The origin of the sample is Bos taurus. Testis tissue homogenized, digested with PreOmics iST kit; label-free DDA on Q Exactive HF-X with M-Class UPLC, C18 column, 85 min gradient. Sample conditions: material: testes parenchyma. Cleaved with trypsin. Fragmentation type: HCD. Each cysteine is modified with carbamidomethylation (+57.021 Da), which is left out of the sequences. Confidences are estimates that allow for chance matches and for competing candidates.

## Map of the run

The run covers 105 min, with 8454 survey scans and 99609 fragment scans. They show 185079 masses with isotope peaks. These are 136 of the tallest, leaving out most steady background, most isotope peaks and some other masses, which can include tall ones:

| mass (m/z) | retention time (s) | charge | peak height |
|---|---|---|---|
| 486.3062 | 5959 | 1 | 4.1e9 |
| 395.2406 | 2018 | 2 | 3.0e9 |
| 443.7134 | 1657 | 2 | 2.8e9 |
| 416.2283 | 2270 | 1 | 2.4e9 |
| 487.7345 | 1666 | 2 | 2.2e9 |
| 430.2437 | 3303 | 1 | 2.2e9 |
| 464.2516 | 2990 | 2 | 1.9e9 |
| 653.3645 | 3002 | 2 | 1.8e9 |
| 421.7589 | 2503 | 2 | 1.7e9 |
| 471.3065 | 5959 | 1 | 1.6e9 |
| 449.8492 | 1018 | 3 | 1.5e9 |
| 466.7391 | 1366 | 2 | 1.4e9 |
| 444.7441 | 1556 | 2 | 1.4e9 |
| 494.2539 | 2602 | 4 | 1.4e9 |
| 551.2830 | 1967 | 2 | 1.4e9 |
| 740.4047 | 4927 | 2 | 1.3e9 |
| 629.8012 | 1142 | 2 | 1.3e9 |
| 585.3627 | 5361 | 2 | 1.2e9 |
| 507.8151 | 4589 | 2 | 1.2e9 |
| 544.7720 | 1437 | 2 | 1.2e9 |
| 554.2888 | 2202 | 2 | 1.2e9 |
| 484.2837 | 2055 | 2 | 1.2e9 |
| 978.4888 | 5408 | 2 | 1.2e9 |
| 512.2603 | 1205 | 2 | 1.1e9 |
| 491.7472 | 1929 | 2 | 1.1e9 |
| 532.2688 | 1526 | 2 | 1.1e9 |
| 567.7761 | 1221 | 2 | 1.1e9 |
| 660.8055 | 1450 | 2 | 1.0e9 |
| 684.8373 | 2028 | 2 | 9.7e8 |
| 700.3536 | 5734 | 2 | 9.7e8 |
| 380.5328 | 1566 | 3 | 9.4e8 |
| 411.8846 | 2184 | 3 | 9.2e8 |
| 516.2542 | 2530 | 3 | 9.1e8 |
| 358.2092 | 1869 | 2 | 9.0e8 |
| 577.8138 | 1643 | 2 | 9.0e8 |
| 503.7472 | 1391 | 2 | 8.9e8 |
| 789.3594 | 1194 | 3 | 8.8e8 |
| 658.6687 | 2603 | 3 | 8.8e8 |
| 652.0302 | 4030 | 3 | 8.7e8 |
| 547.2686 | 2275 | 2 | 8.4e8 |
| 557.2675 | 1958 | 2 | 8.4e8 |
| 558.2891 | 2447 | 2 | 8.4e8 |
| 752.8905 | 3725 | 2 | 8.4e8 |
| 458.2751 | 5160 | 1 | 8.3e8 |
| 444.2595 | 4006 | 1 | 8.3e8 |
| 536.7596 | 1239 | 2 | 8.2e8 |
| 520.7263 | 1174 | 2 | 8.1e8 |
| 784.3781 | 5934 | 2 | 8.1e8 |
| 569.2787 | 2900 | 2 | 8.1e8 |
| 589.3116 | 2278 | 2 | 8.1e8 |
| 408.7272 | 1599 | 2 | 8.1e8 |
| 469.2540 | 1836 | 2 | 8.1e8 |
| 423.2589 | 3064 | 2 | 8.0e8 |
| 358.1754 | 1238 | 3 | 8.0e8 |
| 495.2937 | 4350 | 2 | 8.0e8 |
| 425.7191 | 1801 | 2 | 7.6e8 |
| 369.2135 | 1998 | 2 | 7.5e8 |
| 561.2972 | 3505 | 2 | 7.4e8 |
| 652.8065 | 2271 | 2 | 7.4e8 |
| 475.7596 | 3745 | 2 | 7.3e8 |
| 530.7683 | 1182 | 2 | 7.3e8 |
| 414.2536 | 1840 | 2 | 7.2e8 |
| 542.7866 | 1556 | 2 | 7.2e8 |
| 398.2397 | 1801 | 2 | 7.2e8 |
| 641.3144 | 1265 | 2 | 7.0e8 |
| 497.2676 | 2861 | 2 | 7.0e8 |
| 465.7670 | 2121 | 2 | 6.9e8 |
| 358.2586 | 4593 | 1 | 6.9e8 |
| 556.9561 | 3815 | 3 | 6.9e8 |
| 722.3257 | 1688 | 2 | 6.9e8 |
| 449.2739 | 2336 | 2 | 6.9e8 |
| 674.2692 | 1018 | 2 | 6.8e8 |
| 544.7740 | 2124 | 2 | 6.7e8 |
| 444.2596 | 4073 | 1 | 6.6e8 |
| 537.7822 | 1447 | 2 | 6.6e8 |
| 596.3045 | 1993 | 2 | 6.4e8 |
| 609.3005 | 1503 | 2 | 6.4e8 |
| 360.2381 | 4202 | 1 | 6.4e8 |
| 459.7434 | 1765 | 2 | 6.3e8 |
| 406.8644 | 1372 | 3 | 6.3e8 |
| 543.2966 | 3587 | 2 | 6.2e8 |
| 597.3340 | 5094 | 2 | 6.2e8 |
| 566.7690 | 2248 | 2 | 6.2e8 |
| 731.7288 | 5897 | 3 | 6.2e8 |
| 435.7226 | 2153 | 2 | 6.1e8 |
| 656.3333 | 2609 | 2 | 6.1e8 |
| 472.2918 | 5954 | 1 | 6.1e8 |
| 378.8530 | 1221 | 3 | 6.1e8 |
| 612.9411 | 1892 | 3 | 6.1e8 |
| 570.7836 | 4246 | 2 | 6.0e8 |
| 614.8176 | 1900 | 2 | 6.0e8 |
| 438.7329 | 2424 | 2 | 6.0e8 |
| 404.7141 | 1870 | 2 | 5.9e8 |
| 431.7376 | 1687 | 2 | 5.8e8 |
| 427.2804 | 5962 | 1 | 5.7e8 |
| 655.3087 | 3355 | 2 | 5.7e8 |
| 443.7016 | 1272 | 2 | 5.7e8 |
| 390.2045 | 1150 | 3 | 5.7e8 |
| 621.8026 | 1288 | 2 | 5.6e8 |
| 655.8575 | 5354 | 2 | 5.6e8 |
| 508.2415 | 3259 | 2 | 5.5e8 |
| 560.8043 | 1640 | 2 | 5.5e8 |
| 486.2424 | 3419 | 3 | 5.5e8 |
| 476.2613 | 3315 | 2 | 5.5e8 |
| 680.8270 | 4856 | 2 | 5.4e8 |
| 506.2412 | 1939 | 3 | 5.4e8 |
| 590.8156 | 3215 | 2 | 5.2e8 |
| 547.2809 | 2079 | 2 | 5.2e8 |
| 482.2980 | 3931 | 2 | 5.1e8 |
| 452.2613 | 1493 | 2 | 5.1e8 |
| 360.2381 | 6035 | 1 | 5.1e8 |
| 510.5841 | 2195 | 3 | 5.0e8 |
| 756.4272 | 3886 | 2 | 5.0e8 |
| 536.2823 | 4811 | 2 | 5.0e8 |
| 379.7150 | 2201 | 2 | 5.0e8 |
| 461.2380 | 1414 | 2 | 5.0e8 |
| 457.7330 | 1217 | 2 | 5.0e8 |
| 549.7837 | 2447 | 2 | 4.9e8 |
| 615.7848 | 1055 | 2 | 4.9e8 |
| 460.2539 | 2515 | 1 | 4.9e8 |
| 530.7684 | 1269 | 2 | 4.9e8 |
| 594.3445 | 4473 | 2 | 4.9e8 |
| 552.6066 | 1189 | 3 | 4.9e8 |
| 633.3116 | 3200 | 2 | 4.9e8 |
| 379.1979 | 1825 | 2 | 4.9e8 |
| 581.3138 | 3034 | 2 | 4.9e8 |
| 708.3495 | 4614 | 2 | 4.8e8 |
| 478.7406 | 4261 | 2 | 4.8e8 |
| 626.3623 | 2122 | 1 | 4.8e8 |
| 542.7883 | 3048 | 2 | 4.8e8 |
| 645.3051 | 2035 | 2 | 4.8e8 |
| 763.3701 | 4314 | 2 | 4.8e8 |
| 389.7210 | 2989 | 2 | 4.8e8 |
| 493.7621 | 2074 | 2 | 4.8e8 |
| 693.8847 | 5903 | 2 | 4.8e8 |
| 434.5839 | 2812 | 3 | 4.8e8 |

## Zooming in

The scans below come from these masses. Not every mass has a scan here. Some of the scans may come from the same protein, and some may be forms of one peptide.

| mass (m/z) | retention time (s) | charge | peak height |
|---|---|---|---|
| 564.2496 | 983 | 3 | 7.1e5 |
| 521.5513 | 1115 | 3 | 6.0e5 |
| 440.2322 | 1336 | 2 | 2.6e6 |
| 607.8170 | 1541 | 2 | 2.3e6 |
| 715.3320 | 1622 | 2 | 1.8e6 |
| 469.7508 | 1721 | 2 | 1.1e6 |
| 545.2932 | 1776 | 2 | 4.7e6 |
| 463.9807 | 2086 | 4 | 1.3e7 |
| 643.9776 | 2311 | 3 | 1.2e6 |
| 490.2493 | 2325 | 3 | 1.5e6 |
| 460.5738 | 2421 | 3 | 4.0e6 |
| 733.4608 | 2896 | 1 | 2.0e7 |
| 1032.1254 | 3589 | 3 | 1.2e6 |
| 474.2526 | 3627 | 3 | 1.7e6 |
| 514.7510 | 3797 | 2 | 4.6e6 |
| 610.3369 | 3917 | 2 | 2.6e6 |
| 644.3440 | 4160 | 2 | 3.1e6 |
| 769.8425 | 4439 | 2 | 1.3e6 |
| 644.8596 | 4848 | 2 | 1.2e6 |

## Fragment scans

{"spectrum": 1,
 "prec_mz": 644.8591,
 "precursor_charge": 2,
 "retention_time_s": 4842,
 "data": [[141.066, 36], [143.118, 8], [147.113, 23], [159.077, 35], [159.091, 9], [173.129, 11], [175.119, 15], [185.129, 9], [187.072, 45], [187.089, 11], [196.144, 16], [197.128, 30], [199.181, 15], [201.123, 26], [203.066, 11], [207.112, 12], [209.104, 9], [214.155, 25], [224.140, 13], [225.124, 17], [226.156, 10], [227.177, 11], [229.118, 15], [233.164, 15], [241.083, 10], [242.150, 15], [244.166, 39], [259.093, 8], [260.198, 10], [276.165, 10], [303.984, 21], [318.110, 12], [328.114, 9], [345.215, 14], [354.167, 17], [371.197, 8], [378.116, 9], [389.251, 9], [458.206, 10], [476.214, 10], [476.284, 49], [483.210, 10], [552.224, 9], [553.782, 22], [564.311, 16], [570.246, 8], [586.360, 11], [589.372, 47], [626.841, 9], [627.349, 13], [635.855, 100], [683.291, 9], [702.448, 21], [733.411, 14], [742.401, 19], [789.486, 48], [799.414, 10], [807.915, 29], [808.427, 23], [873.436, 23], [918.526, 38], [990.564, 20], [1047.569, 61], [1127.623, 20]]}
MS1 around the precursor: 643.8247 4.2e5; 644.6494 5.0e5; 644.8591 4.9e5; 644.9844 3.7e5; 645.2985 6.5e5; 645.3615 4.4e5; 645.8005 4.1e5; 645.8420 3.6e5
Interpretation: QLEESLLSLTR
Reliability: confident
Protein: Nesprin-3 (SYNE3, A0AAA9SDZ4)
Peak identities: 173.129 SL-CO internal | 175.119 y1+ | 199.181 LL-CO internal | 201.123 SL internal | 214.155 a2+ | 224.140 b2-H2O+ | 225.124 b2-NH3+ | 227.177 LL internal | 241.083 EE-H2O internal | 242.150 b2+ | 259.093 EE internal | 276.165 y2+ | 354.167 b3-NH3+ | 371.197 b3+ | 389.251 y3+ | 476.284 y4+ | 483.210 b4-NH3+ | 570.246 b5-NH3+ | 589.372 y5+ | 635.855 prec-H2O++ | 702.448 y6+ | 789.486 y7+ | 918.526 y8+ | 1047.569 y9+

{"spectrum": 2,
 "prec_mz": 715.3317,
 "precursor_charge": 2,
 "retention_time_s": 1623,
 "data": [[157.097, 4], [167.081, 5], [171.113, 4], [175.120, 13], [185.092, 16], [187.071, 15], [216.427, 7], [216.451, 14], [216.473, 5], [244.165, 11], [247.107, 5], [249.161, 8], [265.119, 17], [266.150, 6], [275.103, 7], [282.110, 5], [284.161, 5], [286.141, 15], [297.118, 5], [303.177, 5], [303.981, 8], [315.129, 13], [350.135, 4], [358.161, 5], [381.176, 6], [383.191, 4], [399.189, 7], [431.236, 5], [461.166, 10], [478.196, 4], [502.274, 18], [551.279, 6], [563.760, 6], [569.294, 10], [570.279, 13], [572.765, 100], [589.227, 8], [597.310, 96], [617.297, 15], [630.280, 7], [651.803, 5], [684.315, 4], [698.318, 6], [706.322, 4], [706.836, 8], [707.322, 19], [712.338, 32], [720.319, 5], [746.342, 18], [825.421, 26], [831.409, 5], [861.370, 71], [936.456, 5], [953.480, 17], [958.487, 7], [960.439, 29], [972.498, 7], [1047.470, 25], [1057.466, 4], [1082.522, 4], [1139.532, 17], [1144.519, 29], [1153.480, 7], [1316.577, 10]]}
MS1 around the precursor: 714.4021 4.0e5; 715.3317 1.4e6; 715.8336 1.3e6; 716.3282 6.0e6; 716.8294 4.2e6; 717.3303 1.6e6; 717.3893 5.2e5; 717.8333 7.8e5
Interpretation: IGDPSVDEDAQQR
Reliability: confident
Protein: Nesprin-3 (SYNE3, A0AAA9SDZ4)
Peak identities: 157.097 PS-CO internal | 167.081 PS-H2O internal | 171.113 b2+ | 175.120 y1+ | 185.092 PS internal | 187.071 DA internal | 266.150 PSV-H2O internal | 284.161 PSV internal | 286.141 b3+ | 303.177 y2+ | 315.129 DAQ internal | 383.191 b4+ | 399.189 DPSV internal | 431.236 y3+ | 502.274 y4+ | 551.279 b6-H2O+ | 563.760 y10-H2O++ | 569.294 b6+ | 572.765 y10++ | 617.297 y5+ | 630.280 y11++ | 684.315 b7+ | 706.322 prec-H2O++ | 746.342 y6+ | 861.370 y7+ | 960.439 y8+ | 1047.470 y9+ | 1144.519 y10+ | 1316.577 y12+
Probably mixed in: EYGEQIDPSTHR, 2+, precursor 716.33. Ions: 350.135 b3+ | 597.310 y5+ | 712.338 y6+ | 720.319 b6+ | 825.421 y7+ | 953.480 y8+ | 1082.522 y9+

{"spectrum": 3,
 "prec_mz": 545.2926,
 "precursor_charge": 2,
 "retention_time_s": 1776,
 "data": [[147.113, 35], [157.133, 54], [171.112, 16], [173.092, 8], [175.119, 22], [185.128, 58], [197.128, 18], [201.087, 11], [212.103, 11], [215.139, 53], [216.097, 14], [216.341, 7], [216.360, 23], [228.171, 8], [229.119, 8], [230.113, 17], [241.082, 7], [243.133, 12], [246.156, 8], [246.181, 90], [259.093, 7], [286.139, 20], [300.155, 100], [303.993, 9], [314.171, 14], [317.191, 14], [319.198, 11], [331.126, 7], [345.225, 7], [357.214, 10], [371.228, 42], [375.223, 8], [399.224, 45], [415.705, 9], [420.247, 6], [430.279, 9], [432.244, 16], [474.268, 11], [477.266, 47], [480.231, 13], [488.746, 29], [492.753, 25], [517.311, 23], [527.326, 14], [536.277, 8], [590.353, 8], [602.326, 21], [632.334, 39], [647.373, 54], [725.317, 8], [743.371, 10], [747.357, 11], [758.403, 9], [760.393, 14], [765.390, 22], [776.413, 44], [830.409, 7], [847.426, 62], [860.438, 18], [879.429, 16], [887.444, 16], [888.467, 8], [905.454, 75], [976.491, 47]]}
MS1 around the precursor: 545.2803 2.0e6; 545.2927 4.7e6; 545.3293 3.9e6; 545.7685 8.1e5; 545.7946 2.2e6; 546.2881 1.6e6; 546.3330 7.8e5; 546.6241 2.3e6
Interpretation: LAEEGLGTTAK
Reliability: confident
Protein: Nesprin-3 (SYNE3, A0AAA9SDZ4)
Peak identities: 147.113 y1+ | 157.133 a2+ | 185.128 b2+ | 300.155 EGL internal | 314.171 b3+ | 319.198 y3+ | 420.247 y4+ | 477.266 y5+ | 480.231 y10-NH3++ | 488.746 y10++ | 590.353 y6+ | 647.373 y7+ | 758.403 y8-H2O+ | 776.413 y8+ | 887.444 y9-H2O+ | 905.454 y9+ | 976.491 y10+
Probably mixed in: EISQDSLAAR, 2+, precursor 545.28. Ions: 175.119 y1+ | 243.133 b2+ | 246.156 y2+ | 317.191 y3+ | 430.279 y4+ | 517.311 y5+ | 632.334 y6+ | 760.393 y7+ | 847.426 y8+

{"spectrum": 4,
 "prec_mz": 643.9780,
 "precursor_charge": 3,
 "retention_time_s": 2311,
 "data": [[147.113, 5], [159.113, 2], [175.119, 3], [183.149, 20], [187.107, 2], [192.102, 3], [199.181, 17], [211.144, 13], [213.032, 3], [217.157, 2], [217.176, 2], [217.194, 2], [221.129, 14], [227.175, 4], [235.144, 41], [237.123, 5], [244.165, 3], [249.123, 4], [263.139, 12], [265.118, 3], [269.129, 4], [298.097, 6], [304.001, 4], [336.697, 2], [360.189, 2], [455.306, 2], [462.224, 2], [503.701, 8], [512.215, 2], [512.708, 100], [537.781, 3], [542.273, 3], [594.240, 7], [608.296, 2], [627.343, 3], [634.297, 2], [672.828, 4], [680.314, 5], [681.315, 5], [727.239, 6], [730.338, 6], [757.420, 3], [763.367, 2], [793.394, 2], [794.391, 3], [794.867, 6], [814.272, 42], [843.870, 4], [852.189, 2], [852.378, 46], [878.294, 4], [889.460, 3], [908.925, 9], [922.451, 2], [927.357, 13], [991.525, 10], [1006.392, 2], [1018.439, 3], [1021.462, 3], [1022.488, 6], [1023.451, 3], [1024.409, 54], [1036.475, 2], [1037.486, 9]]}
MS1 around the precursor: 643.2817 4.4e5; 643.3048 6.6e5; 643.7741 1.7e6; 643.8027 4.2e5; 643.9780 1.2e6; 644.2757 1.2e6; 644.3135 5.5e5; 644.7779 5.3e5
Interpretation: IIDEDEEVEADRNINR
Reliability: confident
Protein: CCDC117 protein (CCDC117, A7Z058)
Peak identities: 175.119 y1+ | 199.181 a2+ | 227.175 b2+ | 336.697 y5++ | 608.296 y10++ | 672.828 y11++ | 730.338 y12++ | 794.867 y13++ | 843.870 y14-NH3++ | 852.378 y14++ | 908.925 y15++

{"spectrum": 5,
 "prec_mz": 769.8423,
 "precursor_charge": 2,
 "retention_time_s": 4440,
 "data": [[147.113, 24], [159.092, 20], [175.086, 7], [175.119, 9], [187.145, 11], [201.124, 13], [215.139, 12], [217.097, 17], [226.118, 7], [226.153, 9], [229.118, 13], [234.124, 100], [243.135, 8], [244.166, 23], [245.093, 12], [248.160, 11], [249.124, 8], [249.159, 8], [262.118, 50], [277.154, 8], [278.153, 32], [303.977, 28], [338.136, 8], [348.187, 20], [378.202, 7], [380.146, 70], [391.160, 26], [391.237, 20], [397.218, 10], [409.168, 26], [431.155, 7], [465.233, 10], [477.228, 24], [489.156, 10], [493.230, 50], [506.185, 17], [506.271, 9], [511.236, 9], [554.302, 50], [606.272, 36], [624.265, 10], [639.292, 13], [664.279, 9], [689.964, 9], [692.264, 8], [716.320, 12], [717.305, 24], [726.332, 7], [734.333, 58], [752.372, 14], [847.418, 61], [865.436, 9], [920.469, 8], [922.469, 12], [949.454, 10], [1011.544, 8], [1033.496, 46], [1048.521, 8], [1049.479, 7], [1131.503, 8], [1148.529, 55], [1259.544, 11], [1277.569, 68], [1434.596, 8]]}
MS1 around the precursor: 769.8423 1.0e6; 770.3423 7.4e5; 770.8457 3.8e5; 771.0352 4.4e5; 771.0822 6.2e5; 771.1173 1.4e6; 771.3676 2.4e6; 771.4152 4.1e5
Interpretation: NFEDWLQEENSK
Reliability: confident
Protein: Nesprin-3 (SYNE3, A0AAA9SDZ4)
Peak identities: 147.113 y1+ | 159.092 imm(W) | 234.124 a2+ | 245.093 b2-NH3+ | 262.118 b2+ | 348.187 y3+ | 391.160 b3+ | 431.155 EDW internal | 477.228 y4+ | 489.156 b4-NH3+ | 506.185 b4+ | 606.272 y5+ | 639.292 y10++ | 692.264 b5+ | 716.320 y6-H2O+ | 717.305 y6-NH3+ | 734.333 y6+ | 847.418 y7+ | 1033.496 y8+ | 1131.503 y9-NH3+ | 1148.529 y9+ | 1259.544 y10-H2O+ | 1277.569 y10+

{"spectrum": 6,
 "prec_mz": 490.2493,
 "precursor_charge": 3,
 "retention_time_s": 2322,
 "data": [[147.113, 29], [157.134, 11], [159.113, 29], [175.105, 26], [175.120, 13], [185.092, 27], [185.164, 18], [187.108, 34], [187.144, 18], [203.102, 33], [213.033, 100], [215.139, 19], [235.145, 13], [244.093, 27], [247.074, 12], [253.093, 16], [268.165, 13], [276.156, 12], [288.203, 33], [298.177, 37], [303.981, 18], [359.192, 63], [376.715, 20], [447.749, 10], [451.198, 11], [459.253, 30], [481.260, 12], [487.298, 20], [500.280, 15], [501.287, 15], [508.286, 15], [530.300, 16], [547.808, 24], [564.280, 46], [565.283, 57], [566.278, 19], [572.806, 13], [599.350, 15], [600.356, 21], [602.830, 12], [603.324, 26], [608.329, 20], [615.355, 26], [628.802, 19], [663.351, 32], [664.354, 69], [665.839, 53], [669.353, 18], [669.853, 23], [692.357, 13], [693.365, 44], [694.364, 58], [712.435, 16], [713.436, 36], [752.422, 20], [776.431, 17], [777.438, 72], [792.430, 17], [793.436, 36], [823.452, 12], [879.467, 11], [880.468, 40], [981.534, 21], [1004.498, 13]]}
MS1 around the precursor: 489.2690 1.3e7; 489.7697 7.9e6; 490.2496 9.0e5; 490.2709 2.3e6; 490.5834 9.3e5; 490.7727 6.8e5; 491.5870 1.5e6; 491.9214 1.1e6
Interpretation: MDQLSAAHQALQR
Reliability: fairly confident
Protein: Nesprin-3 (SYNE3, A0AAA9SDZ4)
Peak identities: 175.120 y1+ | 247.074 b2+ | 376.715 y6++ | 447.749 y8++ | 487.298 y4+ | 547.808 y10++ | 602.830 y11-H2O++ | 603.324 y11-NH3++ | 615.355 y5+ | 669.353 y12++ | 669.853 y12++ isotope | 752.422 y6+ | 823.452 y7+ | 981.534 y9+
Probably mixed in: TTLVIM(+15.99)ER, 2+, precursor 489.77. Ions: 203.102 b2+ | 451.198 y3+ | 564.280 y4+ | 663.351 y5+ | 776.431 y6+

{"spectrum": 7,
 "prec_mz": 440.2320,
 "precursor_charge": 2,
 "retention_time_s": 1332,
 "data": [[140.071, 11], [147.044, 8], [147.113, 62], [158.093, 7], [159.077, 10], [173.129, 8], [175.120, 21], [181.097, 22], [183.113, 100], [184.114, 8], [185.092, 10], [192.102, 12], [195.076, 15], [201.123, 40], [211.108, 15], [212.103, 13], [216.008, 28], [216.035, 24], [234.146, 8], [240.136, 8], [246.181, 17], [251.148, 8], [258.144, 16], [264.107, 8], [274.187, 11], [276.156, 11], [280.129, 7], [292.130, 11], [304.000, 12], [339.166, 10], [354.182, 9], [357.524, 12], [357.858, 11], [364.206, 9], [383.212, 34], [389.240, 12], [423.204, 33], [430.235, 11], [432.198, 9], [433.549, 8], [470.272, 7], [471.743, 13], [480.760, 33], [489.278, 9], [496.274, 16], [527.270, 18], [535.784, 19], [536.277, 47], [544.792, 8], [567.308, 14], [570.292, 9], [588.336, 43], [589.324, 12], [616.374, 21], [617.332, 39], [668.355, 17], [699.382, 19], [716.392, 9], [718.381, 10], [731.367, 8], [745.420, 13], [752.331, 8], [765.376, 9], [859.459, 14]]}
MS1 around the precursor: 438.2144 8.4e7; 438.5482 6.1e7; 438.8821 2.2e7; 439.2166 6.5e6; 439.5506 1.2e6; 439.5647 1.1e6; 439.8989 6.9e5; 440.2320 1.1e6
Interpretation: NPTASYVK
Reliability: confident
Protein: Cordon-bleu WH2 repeat protein like 1 (COBLL1, A0A3Q1NNE9)
Peak identities: 147.113 y1+ | 195.076 b2-NH3+ | 212.103 b2+ | 246.181 y2+ | 383.212 y7++ | 496.274 y4+ | 567.308 y5+ | 668.355 y6+

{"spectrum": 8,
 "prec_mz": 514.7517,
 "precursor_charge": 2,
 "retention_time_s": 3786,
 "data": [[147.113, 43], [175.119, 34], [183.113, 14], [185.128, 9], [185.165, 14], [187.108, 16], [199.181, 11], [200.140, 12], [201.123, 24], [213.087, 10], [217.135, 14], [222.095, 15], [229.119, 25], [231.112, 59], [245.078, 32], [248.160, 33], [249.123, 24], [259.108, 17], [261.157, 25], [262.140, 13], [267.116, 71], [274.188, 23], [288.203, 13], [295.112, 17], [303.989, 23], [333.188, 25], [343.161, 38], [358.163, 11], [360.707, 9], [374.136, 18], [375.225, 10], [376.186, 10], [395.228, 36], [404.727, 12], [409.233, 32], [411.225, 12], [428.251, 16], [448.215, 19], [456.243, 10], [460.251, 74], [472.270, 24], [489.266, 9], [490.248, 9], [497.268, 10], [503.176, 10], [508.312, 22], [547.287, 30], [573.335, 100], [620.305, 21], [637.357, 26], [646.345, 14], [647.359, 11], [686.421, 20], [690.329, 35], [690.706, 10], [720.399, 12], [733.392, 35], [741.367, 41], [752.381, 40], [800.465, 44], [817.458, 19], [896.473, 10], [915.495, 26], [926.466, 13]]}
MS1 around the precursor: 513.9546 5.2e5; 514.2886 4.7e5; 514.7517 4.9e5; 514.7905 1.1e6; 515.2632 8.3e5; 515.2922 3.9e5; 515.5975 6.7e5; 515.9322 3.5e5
Interpretation: EFDEIFTK
Reliability: confident
Protein: CCDC117 protein (CCDC117, A7Z058)
Peak identities: 147.113 y1+ | 248.160 y2+ | 249.123 a2+ | 259.108 b2-H2O+ | 374.136 b3-H2O+ | 395.228 y3+ | 503.176 b4-H2O+ | 508.312 y4+ | 637.357 y5+ | 752.381 y6+
Probably mixed in: LDNLLGEVR, 2+, precursor 514.79. Ions: 175.119 y1+ | 229.119 b2+ | 274.188 y2+ | 343.161 b3+ | 456.243 b4+ | 460.251 y4+ | 573.335 y5+ | 686.421 y6+ | 800.465 y7+

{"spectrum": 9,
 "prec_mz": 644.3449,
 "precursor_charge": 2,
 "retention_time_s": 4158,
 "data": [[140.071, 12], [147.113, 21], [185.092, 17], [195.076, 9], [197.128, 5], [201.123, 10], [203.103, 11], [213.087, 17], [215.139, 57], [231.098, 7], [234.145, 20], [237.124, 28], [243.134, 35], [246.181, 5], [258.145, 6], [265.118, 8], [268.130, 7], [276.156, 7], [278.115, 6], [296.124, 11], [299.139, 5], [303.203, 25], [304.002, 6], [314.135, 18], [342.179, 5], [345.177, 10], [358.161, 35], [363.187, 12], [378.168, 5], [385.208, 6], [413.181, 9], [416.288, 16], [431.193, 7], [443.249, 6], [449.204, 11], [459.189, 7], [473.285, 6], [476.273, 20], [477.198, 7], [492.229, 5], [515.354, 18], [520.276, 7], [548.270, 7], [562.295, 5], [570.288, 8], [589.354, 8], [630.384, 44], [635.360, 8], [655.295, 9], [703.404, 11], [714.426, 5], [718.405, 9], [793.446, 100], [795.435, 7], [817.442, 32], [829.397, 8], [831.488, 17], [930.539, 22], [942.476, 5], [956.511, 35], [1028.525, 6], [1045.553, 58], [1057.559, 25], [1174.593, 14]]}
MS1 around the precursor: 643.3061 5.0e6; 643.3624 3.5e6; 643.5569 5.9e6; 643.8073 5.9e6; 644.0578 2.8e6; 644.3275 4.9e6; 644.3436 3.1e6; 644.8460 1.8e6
Interpretation: LEDINNILESK
Reliability: confident
Protein: Cordon-bleu WH2 repeat protein like 1 (COBLL1, A0A3Q1NNE9)
Peak identities: 147.113 y1+ | 215.139 a2+ | 234.145 y2+ | 243.134 b2+ | 342.179 INN internal | 345.177 y3-H2O+ | 358.161 b3+ | 363.187 y3+ | 443.249 ILES internal | 476.273 y4+ | 589.354 y5+ | 703.404 y6+ | 817.442 y7+ | 1028.525 y9-NH3+ | 1045.553 y9+ | 1174.593 y10+

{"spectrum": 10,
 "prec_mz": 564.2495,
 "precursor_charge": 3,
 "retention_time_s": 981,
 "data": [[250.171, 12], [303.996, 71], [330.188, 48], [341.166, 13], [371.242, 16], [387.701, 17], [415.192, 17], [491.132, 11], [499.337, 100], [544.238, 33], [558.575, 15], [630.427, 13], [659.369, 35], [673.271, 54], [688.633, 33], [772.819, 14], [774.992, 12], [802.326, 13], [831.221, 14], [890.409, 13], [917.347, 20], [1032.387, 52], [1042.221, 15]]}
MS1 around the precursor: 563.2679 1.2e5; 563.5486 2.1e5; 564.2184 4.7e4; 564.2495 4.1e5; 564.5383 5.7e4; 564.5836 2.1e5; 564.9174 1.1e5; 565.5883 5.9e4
Interpretation: REEEEEDDCPVRK
Reliability: confident
Protein: CCDC117 protein (CCDC117, A7Z058)
Peak identities: 250.171 y4++ | 330.188 y5++ | 387.701 y6++ | 415.192 b3+ | 499.337 y4+ | 544.238 b4+ | 558.575 prec-NH3+++ | 659.369 y5+ | 673.271 b5+ | 772.819 b12++ | 802.326 b6+ | 917.347 b7+ | 1032.387 b8+

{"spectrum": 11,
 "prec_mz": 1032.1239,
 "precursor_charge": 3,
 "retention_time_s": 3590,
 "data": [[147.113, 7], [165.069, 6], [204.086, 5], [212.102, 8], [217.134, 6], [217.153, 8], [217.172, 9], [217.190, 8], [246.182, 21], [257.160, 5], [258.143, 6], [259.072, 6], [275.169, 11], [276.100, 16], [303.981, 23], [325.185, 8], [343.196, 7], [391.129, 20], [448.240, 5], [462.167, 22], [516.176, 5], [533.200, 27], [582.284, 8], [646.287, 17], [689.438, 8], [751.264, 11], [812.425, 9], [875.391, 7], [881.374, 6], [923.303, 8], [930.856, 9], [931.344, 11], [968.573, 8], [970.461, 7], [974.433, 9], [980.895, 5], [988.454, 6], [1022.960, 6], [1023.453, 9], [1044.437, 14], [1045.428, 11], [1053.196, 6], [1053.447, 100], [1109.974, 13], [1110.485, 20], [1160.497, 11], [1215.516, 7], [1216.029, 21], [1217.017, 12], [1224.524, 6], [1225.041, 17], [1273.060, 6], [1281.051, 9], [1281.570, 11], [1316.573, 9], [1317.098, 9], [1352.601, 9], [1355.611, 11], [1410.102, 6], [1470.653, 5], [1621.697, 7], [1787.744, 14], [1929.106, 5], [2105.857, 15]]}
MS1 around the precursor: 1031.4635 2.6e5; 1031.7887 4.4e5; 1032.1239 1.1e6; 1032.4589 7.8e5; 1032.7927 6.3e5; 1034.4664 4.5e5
Interpretation: M(+15.99)QDAAIQTIPSCGSFDGDQQDHNLSDVK via the M+1 peak
Reliability: confident
Protein: Cordon-bleu WH2 repeat protein like 1 (COBLL1, A0A3Q1NNE9)
Peak identities: 147.113 y1+ | 212.102 b2-CH4SO+ | 246.182 y2+ | 259.072 b2-NH3+ | 276.100 b2+ | 343.196 y3-H2O+ | 391.129 b3+ | 448.240 y4+ | 462.167 b4+ | 516.176 b5-NH3+ | 533.200 b5+ | 582.284 b6-CH4SO+ | 646.287 b6+ | 812.425 y7+ | 875.391 b8+ | 881.374 y16++ | 970.461 b9-H2O+ | 1044.437 y19-H2O++ | 1053.447 y19++ | 1109.974 y20++ | 1160.497 y21++ | 1215.516 y22-H2O++ | 1216.029 y22-NH3++ | 1224.524 y22++ | 1281.570 y11-NH3+ | 1355.611 y12+ | 1470.653 y13+ | 2105.857 y19+

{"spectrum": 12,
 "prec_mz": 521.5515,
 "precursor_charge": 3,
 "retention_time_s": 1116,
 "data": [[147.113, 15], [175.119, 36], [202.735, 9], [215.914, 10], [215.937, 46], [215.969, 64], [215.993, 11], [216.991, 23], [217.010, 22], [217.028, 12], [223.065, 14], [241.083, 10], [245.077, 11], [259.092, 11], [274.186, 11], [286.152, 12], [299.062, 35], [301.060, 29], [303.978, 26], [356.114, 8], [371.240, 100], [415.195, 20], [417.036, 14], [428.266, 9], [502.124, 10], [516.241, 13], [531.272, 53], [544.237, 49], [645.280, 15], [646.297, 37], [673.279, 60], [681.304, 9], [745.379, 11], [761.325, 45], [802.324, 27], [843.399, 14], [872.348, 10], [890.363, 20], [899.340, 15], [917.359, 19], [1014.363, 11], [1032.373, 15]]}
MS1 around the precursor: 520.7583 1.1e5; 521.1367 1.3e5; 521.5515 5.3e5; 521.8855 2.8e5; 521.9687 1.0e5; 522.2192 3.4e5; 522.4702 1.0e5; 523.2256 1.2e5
Compared with scan 10, this peptide measures about 128.09 Da lighter. Recurring here: that scan's b3+, b4+, b5+, b6+, b7+ and b8+. Shifted by that mass: scan 10's y4+ to 371.240 (y3+ here), y5+ to 531.272 (y4+ here).
Interpretation: REEEEEDDCPVR
Reliability: confident
Protein: CCDC117 protein (CCDC117, A7Z058)
Peak identities: 175.119 y1+ | 241.083 EE-H2O internal | 245.077 ED internal | 259.092 EE internal | 274.186 y2+ | 286.152 b2+ | 371.240 y3+ | 415.195 b3+ | 516.241 a4+ | 531.272 y4+ | 544.237 b4+ | 645.280 a5+ | 646.297 y5+ | 673.279 b5+ | 761.325 y6+ | 802.324 b6+ | 872.348 y7-H2O+ | 890.363 y7+ | 899.340 b7-H2O+ | 917.359 b7+ | 1014.363 b8-H2O+ | 1032.373 b8+

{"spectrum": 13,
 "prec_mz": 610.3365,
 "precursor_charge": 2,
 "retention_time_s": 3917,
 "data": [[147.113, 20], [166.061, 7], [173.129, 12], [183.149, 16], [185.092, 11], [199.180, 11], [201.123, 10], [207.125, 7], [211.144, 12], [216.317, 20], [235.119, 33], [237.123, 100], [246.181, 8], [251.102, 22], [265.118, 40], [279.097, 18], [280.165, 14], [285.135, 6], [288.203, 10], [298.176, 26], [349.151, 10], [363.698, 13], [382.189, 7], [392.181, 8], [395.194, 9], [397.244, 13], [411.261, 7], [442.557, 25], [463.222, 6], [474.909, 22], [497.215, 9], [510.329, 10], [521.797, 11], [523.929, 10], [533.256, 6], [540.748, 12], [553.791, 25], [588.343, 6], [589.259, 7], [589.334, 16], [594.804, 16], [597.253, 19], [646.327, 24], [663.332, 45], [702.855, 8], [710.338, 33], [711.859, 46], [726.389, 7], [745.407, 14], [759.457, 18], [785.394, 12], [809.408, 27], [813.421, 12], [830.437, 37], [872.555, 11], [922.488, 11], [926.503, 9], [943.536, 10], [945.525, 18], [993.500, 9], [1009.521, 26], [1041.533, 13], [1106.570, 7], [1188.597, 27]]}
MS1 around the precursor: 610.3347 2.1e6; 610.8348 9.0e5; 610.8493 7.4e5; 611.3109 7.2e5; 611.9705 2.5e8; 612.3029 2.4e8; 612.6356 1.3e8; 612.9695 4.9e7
Interpretation: LPSLVLSDTM(+15.99)K
Reliability: confident
Protein: CCDC117 protein (CCDC117, A7Z058)
Peak identities: 147.113 y1+ | 183.149 a2+ | 211.144 b2+ | 280.165 b3-H2O+ | 298.176 b3+ | 395.194 y3+ | 397.244 PSLV internal | 411.261 b4+ | 510.329 b5+ | 533.256 y5-CH4SO+ | 553.791 y10++ | 597.253 y5+ | 710.338 y6+ | 745.407 y7-CH4SO+ | 809.408 y7+ | 922.488 y8+ | 945.525 y9-CH4SO+ | 1009.521 y9+ | 1106.570 y10+

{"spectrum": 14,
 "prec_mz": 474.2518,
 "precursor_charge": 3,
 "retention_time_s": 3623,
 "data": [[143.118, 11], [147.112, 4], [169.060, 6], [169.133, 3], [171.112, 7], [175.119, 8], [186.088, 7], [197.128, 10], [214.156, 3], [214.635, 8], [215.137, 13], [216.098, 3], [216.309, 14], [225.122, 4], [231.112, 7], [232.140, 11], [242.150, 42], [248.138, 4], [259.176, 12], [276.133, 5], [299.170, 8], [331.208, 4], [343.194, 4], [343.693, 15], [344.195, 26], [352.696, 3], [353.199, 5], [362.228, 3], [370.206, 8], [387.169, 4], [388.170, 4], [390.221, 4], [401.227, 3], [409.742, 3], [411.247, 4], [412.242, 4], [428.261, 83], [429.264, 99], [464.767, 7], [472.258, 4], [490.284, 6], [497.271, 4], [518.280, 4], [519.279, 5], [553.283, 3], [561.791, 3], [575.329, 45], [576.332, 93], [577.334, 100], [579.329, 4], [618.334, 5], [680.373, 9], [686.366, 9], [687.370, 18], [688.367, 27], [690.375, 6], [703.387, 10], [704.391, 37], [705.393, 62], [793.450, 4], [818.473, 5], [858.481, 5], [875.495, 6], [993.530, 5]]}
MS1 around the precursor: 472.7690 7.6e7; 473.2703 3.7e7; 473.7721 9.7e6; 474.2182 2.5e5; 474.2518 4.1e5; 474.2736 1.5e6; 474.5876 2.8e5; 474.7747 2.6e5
Interpretation: GQLEAELTEFRK
Reliability: fairly confident
Protein: Nesprin-3 (SYNE3, A0AAA9SDZ4)
Peak identities: 147.112 y1+ | 169.060 b2-NH3+ | 186.088 b2+ | 299.170 b3+ | 497.271 y8++ | 553.283 y9-NH3++ | 561.791 y9++ | 579.329 y4+ | 618.334 y10++ | 680.373 y5+ | 793.450 y6+ | 993.530 y8+

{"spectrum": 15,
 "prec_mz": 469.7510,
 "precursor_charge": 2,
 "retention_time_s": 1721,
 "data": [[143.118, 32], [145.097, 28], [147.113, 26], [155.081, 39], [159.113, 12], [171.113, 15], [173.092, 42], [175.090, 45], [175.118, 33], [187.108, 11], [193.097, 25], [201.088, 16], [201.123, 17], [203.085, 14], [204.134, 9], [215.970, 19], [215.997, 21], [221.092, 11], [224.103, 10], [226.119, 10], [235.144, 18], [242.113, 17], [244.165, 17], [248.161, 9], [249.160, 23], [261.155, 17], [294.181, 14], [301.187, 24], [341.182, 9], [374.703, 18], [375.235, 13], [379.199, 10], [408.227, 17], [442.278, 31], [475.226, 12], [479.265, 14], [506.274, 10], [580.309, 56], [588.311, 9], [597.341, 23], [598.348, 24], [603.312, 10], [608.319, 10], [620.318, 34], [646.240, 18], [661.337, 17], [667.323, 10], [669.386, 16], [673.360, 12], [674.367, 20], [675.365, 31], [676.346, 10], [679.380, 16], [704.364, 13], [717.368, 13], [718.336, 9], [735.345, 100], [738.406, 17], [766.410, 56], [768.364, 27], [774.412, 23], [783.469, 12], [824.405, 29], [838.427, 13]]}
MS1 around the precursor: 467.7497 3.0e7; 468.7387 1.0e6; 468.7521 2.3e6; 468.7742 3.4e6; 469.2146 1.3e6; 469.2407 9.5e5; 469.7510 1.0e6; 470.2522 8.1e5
Interpretation: ATSVTAFNK
Reliability: confident
Protein: Cordon-bleu WH2 repeat protein like 1 (COBLL1, A0A3Q1NNE9)
Peak identities: 145.097 a2+ | 147.113 y1+ | 155.081 b2-H2O+ | 173.092 b2+ | 242.113 b3-H2O+ | 261.155 y2+ | 341.182 b4-H2O+ | 374.703 y7-H2O++ | 408.227 y3+ | 479.265 y4+ | 580.309 y5+ | 679.380 y6+ | 766.410 y7+
Probably mixed in: AMDNMTVR, 2+, precursor 469.21. Ions: 175.118 y1+ | 203.085 b2+ | 375.235 y3+ | 506.274 y4+ | 620.318 y5+ | 735.345 y6+

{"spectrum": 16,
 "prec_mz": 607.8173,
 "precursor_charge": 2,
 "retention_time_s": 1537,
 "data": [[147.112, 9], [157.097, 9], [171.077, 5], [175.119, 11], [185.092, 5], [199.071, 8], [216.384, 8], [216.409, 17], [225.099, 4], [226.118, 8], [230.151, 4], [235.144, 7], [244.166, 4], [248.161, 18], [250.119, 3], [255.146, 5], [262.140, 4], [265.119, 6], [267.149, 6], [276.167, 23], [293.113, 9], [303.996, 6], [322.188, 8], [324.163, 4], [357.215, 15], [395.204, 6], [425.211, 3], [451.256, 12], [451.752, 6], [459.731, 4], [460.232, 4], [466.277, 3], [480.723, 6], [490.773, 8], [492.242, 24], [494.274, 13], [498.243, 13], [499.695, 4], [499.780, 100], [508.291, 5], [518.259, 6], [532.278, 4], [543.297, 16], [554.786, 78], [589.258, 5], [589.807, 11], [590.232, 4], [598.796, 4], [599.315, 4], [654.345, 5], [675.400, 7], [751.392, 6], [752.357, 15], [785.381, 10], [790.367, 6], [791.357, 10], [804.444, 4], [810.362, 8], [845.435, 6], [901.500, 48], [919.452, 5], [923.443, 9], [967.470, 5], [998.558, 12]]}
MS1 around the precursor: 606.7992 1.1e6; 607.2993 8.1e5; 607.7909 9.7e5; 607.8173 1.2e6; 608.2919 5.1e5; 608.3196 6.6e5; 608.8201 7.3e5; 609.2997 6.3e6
Interpretation: (+42.01)-SSPPEGKLETK
Reliability: confident
Protein: Death-associated protein 1 (DAP, Q5EAE6)
Peak identities: 147.112 y1+ | 199.071 b2-H2O+ | 230.151 y2-H2O+ | 248.161 y2+ | 451.256 y8++ | 490.773 y9-H2O++ | 499.780 y9++ | 543.297 y10++ | 599.315 prec-NH3++ | 654.345 PEGKLE internal | 675.400 y6+ | 804.444 y7+ | 901.500 y8+ | 967.470 b9+ | 998.558 y9+

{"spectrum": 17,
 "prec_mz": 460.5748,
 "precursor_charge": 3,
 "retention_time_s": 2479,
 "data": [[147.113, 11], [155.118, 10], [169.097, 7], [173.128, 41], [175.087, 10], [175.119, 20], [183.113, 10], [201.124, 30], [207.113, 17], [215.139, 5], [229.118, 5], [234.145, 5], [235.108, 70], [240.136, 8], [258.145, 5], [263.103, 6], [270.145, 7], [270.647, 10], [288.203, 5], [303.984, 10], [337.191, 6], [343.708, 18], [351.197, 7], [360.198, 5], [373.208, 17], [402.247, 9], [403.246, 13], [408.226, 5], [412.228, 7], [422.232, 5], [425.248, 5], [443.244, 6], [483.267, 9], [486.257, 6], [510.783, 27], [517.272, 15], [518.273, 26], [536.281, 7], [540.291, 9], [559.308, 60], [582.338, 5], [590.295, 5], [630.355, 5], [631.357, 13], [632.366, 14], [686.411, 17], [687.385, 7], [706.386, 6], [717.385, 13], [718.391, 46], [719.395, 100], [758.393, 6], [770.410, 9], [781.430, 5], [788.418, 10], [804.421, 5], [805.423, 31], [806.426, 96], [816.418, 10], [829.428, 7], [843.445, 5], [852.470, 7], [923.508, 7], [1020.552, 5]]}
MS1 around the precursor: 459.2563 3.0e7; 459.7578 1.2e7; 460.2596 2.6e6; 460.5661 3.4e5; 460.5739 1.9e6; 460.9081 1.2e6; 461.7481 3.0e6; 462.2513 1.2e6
Interpretation: DFPPAAAQVAHQK
Reliability: confident
Protein: Death-associated protein 1 (DAP, Q5EAE6)
Peak identities: 147.113 y1+ | 235.108 a2+ | 240.136 PAA internal | 258.145 y2-NH3+ | 263.103 b2+ | 373.208 y11+++ | 408.226 PPAAA internal | 412.228 y3+ | 422.232 y12+++ | 483.267 y4+ | 510.783 y10++ | 536.281 PPAAAQ internal | 559.308 y11++ | 582.338 y5+ | 781.430 y7+ | 852.470 y8+ | 923.508 y9+ | 1020.552 y10+

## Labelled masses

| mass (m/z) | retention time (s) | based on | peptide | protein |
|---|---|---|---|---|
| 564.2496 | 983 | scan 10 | REEEEEDDCPVRK | CCDC117 |
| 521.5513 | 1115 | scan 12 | REEEEEDDCPVR | CCDC117 |
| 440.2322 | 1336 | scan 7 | NPTASYVK | COBLL1 |
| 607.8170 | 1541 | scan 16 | (+42.01)-SSPPEGKLETK | DAP |
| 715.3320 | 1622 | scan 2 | IGDPSVDEDAQQR | SYNE3 |
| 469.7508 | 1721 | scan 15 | ATSVTAFNK | COBLL1 |
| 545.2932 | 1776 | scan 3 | LAEEGLGTTAK | SYNE3 |
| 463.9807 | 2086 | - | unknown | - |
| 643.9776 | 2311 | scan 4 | IIDEDEEVEADRNINR | CCDC117 |
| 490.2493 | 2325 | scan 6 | MDQLSAAHQALQR | SYNE3 |
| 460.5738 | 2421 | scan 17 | DFPPAAAQVAHQK | DAP |
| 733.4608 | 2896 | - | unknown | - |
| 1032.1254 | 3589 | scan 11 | M(+15.99)QDAAIQTIPSCGSFDGDQQDHNLSDVK via the M+1 peak | COBLL1 |
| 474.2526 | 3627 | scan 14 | GQLEAELTEFRK | SYNE3 |
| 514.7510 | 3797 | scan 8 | EFDEIFTK | CCDC117 |
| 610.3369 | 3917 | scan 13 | LPSLVLSDTM(+15.99)K | CCDC117 |
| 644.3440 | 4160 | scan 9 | LEDINNILESK | COBLL1 |
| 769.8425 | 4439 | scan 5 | NFEDWLQEENSK | SYNE3 |
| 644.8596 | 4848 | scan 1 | QLEESLLSLTR | SYNE3 |

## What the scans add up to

- Scans 1, 2, 3, 5, 6 and 14: 6 peptides of Nesprin-3 (SYNE3, A0AAA9SDZ4). These scans cover residues 294-306, 448-459, 464-474, 732-744, 852-862 and 923-934 of its 1086 residues.
- Scans 4, 8, 10, 12 and 13: 5 peptides of CCDC117 protein (CCDC117, A7Z058). These scans cover residues 72-84, 155-181 and 187-194 of its 278 residues.
- Scans 7, 9, 11 and 15: 4 peptides of Cordon-bleu WH2 repeat protein like 1 (COBLL1, A0A3Q1NNE9). These scans cover residues 249-257, 678-705, 774-781 and 920-930 of its 1213 residues.
- Scans 16 and 17: 2 peptides of Death-associated protein 1 (DAP, Q5EAE6). These scans cover residues 2-12 and 69-81 of its 102 residues.